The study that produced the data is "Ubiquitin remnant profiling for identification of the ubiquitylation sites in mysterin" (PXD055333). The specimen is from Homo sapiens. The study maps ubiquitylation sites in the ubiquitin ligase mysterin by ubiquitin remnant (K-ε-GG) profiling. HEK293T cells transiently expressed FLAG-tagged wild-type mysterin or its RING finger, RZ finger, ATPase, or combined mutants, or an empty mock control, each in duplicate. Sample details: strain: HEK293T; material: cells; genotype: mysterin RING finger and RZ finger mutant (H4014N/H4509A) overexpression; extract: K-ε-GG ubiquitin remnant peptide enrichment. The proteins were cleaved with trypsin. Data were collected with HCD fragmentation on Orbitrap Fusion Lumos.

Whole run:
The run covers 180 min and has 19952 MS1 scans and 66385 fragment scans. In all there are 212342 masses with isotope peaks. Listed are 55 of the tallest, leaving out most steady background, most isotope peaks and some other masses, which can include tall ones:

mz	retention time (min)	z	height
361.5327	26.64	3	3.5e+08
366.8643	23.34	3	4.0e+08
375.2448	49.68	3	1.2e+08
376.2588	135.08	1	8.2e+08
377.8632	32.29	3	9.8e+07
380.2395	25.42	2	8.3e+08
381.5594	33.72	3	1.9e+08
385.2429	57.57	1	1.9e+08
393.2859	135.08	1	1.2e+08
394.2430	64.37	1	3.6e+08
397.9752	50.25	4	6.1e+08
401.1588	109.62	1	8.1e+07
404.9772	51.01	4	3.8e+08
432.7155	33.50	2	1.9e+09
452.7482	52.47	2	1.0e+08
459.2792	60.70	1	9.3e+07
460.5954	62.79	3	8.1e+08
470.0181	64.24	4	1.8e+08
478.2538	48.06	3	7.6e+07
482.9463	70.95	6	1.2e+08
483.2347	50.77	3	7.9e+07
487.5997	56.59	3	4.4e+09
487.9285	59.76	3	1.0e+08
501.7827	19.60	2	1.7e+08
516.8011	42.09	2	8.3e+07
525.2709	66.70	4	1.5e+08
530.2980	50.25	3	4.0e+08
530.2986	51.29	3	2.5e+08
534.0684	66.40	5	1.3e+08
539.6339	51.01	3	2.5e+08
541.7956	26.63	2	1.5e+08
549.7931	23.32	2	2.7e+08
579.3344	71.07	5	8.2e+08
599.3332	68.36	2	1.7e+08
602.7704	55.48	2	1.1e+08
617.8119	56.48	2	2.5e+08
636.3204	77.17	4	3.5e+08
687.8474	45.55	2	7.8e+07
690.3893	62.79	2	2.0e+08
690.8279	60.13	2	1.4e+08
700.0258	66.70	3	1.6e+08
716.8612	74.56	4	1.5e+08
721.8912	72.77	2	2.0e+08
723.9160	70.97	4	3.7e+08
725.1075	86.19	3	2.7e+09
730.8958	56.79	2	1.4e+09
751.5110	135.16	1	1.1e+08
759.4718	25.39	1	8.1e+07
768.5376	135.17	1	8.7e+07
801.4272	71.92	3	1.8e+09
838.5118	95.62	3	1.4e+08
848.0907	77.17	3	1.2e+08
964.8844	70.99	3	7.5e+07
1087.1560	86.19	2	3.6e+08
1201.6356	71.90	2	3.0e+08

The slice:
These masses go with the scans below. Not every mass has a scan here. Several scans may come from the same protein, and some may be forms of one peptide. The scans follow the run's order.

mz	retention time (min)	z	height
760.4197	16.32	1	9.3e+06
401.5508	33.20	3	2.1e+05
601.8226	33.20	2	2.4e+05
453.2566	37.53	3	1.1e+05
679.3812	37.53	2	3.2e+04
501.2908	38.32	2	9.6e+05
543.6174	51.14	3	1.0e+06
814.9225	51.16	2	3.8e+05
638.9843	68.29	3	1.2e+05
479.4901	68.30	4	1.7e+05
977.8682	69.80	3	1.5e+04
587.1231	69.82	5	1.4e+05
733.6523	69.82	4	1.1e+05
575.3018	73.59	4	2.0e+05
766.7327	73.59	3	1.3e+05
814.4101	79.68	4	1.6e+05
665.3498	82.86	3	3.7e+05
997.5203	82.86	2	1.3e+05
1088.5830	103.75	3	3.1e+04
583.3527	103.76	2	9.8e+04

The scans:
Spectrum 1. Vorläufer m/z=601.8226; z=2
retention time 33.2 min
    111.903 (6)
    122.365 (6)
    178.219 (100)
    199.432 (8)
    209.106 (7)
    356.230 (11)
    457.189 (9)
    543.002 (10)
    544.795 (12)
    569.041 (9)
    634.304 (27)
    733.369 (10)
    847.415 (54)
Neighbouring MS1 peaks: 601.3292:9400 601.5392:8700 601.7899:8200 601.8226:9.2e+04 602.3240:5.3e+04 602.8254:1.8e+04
Assignment: K[+114.0429]LNVTEQEK - 90%
Interpreted peaks:
634.30 → y5+
733.37 → y6+
847.42 → y7+
356.23 → b2+

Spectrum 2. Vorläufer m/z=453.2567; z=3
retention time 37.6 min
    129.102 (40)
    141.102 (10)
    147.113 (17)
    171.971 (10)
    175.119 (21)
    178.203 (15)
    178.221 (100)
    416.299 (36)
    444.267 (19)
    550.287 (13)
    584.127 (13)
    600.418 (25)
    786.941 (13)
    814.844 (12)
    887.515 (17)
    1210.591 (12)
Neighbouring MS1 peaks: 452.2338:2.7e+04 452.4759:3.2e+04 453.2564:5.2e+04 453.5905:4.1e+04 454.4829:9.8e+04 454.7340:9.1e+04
Assignment: NNK[+114.0429]SAEAILKR - 90%
Interpreted peaks:
175.12 → y1+
416.30 → y3+
600.42 → y5+
887.52 → y8+
444.27 → y8++

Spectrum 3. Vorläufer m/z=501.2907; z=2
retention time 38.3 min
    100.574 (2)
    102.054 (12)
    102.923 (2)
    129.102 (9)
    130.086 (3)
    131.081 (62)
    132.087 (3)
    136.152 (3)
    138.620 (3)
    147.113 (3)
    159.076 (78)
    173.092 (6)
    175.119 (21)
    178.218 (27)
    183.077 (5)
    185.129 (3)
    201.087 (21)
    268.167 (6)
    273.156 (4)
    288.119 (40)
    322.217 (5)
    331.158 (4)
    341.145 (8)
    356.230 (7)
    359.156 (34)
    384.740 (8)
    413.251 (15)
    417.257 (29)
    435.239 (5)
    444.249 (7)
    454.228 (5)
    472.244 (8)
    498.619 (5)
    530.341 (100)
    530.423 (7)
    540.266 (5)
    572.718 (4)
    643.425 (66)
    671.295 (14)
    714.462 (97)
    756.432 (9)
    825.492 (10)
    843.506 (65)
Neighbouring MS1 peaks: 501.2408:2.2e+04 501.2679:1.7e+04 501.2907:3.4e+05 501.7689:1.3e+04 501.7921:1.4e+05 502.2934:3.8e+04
Assignment: SAEAILK[+114.0429]R - 99%
Interpreted peaks:
175.12 → y1+
417.26 → y2+
530.34 → y3+
643.43 → y4+
322.22 → y4++
714.46 → y5+
843.51 → y6+
159.08 → b2+
288.12 → b3+
359.16 → b4+
472.24 → b5+
825.49 → y6-H2O+
413.25 → y6-H2O++
341.15 → b4-H2O+
454.23 → b5-H2O+
131.08 → a2+
173.09 → internal AE-CO
183.08 → internal AE-H2O
185.13 → internal AI
201.09 → internal AE
356.23 → internal LK[+114.0429]
102.05 → immonium E

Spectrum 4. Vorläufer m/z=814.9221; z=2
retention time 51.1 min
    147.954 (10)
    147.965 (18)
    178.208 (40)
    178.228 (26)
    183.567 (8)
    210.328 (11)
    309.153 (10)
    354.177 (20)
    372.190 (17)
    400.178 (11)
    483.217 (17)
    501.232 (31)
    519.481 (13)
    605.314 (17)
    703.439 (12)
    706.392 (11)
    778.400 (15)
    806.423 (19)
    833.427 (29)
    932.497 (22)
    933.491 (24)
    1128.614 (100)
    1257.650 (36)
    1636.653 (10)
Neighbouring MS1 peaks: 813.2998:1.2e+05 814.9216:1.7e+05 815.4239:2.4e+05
Assignment: EK[+114.0429]EPVVVETVEEK - 90%
Interpreted peaks:
605.31 → y5+
833.43 → y7+
932.50 → y8+
1128.61 → y10+
1257.65 → y11+
372.19 → b2+
501.23 → b3+
354.18 → b2-H2O+
483.22 → b3-H2O+
778.40 → b6-H2O+
806.42 → prec-NH3++

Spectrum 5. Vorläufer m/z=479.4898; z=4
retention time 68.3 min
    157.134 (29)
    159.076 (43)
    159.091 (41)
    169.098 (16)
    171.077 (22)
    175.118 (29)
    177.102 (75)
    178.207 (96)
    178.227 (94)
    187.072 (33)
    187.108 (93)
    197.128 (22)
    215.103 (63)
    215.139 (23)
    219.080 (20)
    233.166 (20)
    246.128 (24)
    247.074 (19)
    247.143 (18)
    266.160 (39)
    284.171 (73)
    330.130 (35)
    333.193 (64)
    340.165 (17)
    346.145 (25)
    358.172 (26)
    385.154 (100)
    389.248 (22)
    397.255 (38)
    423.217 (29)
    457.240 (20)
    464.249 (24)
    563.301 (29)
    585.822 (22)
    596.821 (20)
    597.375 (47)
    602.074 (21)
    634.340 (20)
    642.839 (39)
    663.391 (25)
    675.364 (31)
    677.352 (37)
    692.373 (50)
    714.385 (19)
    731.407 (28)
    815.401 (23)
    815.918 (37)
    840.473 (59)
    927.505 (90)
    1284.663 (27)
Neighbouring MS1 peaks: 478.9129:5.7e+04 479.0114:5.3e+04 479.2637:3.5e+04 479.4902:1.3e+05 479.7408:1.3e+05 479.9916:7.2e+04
Assignment: ADVDMVDK[+114.0429]SGWSLLHK - 99%
Interpreted peaks:
284.17 → y2+
397.26 → y3+
597.38 → y5+
840.47 → y7+
927.51 → y8+
464.25 → y8++
1284.66 → y10+
642.84 → y10++
692.37 → y11++
815.40 → y13++
187.07 → b2+
266.16 → y2-H2O+
159.08 → a2+
330.13 → internal DVD
346.15 → internal VDM
457.24 → internal VDK[+114.0429]
159.09 → immonium W

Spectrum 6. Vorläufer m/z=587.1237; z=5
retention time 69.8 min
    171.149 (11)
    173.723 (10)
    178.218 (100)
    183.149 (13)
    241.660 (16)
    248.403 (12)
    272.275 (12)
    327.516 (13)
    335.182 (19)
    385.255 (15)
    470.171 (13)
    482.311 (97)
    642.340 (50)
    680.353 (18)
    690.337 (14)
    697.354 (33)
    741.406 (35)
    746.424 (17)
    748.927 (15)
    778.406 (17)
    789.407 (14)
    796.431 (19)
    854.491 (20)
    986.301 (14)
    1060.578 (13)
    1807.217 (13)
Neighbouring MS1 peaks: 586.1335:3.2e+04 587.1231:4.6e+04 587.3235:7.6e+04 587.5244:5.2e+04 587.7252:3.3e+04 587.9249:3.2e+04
Assignment: EK[+114.0429]EPVVVETVEEKKEPILVC[+57.0215]PPLR - 90%
Interpreted peaks:
385.26 → y3+
482.31 → y4+
241.66 → y4++
642.34 → y5+
741.41 → y6+
854.49 → y7+
697.35 → b5+
796.43 → b6+
778.41 → b6-H2O+

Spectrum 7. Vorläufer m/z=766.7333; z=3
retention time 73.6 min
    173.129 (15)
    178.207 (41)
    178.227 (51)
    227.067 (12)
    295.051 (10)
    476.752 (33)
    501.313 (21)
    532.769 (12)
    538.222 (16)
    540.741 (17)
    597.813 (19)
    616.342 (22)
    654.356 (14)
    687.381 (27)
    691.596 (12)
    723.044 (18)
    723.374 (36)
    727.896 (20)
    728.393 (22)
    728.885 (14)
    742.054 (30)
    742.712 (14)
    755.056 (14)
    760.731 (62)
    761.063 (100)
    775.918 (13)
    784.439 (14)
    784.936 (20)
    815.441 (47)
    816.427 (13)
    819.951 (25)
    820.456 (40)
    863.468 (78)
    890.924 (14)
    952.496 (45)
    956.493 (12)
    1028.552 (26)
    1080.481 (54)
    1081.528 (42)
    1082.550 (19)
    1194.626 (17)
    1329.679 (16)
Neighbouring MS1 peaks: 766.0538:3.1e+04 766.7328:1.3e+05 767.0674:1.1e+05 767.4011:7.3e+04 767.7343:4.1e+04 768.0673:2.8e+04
Assignment: QDSK[+114.0429]SALFLLEHQADINVR - 99%
Interpreted peaks:
501.31 → y4+
616.34 → y5+
687.38 → y6+
815.44 → y7+
952.50 → y8+
476.75 → y8++
1081.53 → y9+
1194.63 → y10+
597.81 → y10++
654.36 → y11++
727.90 → y12++
784.44 → y13++
819.95 → y14++
863.47 → y15++
532.77 → y9-NH3++
775.92 → y13-NH3++
227.07 → b2-NH3+
1329.68 → b11-NH3+
890.92 → b15-NH3++
760.73 → prec-H2O+++
761.06 → prec-NH3+++
728.39 → y12++ isotope
784.94 → y13++ isotope
820.46 → y14++ isotope

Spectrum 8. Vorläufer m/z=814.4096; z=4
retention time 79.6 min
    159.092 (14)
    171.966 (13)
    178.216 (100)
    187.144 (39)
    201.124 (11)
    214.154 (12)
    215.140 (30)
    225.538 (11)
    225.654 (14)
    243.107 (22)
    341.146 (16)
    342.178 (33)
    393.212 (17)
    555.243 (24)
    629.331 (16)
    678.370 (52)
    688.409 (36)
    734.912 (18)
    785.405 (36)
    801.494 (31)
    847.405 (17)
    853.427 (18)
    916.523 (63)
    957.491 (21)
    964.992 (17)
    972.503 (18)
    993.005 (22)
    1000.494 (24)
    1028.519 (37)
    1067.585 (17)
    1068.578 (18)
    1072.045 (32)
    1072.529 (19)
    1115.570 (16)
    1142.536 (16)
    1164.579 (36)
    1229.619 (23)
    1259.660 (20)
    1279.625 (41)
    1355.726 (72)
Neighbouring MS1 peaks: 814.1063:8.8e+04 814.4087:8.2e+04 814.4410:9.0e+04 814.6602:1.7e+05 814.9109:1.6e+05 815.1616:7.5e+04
Assignment: VNQIGSVTESLQAC[+57.0215]K[+114.0429]LAQANGWGVMVSHR - 60%
Interpreted peaks:
629.33 → y5+
785.41 → y7+
393.21 → y7++
1028.52 → y9+
1142.54 → y10+
342.18 → b3+
957.49 → b17++
159.09 → immonium W

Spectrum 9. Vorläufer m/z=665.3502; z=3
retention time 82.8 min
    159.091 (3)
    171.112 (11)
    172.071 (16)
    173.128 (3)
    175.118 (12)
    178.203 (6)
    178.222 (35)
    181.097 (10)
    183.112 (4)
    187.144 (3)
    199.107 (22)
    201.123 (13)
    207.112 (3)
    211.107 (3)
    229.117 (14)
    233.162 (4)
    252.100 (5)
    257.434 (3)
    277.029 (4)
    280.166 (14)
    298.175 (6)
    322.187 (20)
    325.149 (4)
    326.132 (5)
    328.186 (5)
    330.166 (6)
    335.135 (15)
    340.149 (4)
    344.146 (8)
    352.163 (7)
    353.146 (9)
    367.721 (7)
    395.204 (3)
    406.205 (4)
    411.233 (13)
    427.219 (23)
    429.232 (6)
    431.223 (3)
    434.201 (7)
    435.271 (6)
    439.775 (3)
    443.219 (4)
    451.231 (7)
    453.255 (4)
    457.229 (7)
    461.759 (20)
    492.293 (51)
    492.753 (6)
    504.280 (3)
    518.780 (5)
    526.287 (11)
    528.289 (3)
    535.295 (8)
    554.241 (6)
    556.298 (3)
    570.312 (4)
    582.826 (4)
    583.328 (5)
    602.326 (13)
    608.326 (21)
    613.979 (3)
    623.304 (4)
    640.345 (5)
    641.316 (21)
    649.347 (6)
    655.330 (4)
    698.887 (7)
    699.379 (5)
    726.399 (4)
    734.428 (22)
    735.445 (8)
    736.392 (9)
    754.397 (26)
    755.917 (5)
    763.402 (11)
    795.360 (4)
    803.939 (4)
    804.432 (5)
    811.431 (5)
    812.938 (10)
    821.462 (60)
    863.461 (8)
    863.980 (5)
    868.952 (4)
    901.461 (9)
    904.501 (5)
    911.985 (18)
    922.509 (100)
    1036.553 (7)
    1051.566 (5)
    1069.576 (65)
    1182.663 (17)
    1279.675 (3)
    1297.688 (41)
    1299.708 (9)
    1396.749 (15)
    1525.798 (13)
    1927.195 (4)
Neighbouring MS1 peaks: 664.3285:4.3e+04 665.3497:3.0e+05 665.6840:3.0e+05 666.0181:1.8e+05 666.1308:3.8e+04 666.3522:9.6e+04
Assignment: GNPTVEVDLFTSK[+114.0429]GLFR - 99%
Interpreted peaks:
175.12 → y1+
322.19 → y2+
435.27 → y3+
492.29 → y4+
734.43 → y5+
367.72 → y5++
821.46 → y6+
411.23 → y6++
922.51 → y7+
461.76 → y7++
1069.58 → y8+
535.30 → y8++
1182.66 → y9+
1297.69 → y10+
649.35 → y10++
1396.75 → y11+
698.89 → y11++
1525.80 → y12+
763.40 → y12++
812.94 → y13++
863.46 → y14++
911.99 → y15++
608.33 → y15+++
172.07 → b2+
804.43 → y6-NH3+
904.50 → y7-H2O+
1051.57 → y8-H2O+
526.29 → y8-H2O++
582.83 → y9-H2O++
1279.68 → y10-H2O+
640.35 → y10-H2O++
754.40 → y12-H2O++
803.94 → y13-H2O++
252.10 → b3-NH3+
352.16 → b4-H2O+
353.15 → b4-NH3+
451.23 → b5-H2O+
901.46 → b16-H2O++
171.11 → internal GL
173.13 → internal TV-CO
181.10 → internal PT-H2O
183.11 → internal TV-H2O
199.11 → internal PT
201.12 → internal TV
211.11 → internal VE-H2O
229.12 → internal VE
280.17 → internal PTV-H2O
298.18 → internal PTV
326.13 → internal EVD-H2O
328.19 → internal VEV
330.17 → internal TVE
344.15 → internal EVD
427.22 → internal PTVE
429.23 → internal TVEV
431.22 → internal TSK[+114.0429]
457.23 → internal EVDL
641.32 → internal PTVEVD
583.33 → y9-H2O++ isotope

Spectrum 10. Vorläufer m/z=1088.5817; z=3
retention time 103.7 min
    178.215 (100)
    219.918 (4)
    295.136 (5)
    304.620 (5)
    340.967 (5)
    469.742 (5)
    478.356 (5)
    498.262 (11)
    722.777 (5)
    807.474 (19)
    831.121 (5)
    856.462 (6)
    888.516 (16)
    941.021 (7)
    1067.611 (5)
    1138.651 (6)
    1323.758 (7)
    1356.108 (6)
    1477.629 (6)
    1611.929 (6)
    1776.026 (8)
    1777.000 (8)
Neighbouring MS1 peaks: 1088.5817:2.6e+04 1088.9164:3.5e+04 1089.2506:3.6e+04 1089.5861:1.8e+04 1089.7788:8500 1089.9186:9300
Assignment: TGTLTEDGLDVMGVVPLK[+114.0429]GQAFLPLVPEPR - 60%
Interpreted peaks:
498.26 → y4+
807.47 → y7+
1067.61 → y9+
1138.65 → y10+
1323.76 → y12+
1776.03 → y15+
888.52 → y15++

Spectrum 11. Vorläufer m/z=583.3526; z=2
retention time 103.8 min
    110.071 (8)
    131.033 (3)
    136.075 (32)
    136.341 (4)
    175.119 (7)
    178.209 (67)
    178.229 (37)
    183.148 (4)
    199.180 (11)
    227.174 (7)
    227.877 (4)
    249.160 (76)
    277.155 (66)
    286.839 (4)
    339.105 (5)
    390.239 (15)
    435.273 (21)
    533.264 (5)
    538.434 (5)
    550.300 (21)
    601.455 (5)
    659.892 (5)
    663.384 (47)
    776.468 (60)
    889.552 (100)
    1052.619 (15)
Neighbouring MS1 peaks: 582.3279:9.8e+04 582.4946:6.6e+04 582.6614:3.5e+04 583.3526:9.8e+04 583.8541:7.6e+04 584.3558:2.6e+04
Assignment: LYLILDFLR - 99%
Interpreted peaks:
175.12 → y1+
435.27 → y3+
550.30 → y4+
663.38 → y5+
776.47 → y6+
889.55 → y7+
1052.62 → y8+
277.16 → b2+
390.24 → b3+
249.16 → a2+
199.18 → internal LI-CO
227.17 → internal LI
136.08 → immonium Y

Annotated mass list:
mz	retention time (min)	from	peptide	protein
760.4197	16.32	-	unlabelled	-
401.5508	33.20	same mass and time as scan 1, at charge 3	K[+114.0429]LNVTEQEK	ENO1
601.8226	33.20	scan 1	K[+114.0429]LNVTEQEK	ENO1
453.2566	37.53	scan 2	NNK[+114.0429]SAEAILKR	ANKFY1
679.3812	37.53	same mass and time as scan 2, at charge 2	NNK[+114.0429]SAEAILKR	ANKFY1
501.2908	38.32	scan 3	SAEAILK[+114.0429]R	ANKFY1
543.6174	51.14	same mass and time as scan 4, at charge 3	EK[+114.0429]EPVVVETVEEK	MRPL50
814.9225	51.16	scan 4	EK[+114.0429]EPVVVETVEEK	MRPL50
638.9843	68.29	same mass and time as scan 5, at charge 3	ADVDMVDK[+114.0429]SGWSLLHK	ANKFY1
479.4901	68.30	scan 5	ADVDMVDK[+114.0429]SGWSLLHK	ANKFY1
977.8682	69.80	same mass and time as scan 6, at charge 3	EK[+114.0429]EPVVVETVEEKKEPILVC[+57.0215]PPLR	MRPL50
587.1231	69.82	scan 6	EK[+114.0429]EPVVVETVEEKKEPILVC[+57.0215]PPLR	MRPL50
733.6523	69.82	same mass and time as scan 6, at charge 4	EK[+114.0429]EPVVVETVEEKKEPILVC[+57.0215]PPLR	MRPL50
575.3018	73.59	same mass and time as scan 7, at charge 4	QDSK[+114.0429]SALFLLEHQADINVR	ANKFY1
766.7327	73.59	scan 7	QDSK[+114.0429]SALFLLEHQADINVR	ANKFY1
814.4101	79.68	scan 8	VNQIGSVTESLQAC[+57.0215]K[+114.0429]LAQANGWGVMVSHR (uncertain)	ENO1, if the peptide is right
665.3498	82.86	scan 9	GNPTVEVDLFTSK[+114.0429]GLFR	ENO1
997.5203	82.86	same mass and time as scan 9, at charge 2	GNPTVEVDLFTSK[+114.0429]GLFR	ENO1
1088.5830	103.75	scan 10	TGTLTEDGLDVMGVVPLK[+114.0429]GQAFLPLVPEPR (uncertain)	ATP13A2, if the peptide is right
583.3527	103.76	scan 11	LYLILDFLR	RPS6KA1 (or a close relative)

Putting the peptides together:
- Scans 1 and 9: 2 peptides of Alpha-enolase (ENO1, P06733). These scans cover residues 16-32 and 81-89 of its 434 residues. Scan 8 may belong here too.
- Scans 2, 3, 5 and 7: 4 peptides of Rabankyrin-5 (ANKFY1, Q9P2R3). These scans cover residues 280-295, 633-651 and 849-859 of its 1169 residues.
- Scans 4 and 6: 2 peptides of Large ribosomal subunit protein mL50 (MRPL50, Q8N5N7). These scans cover residues 33-56 of its 158 residues.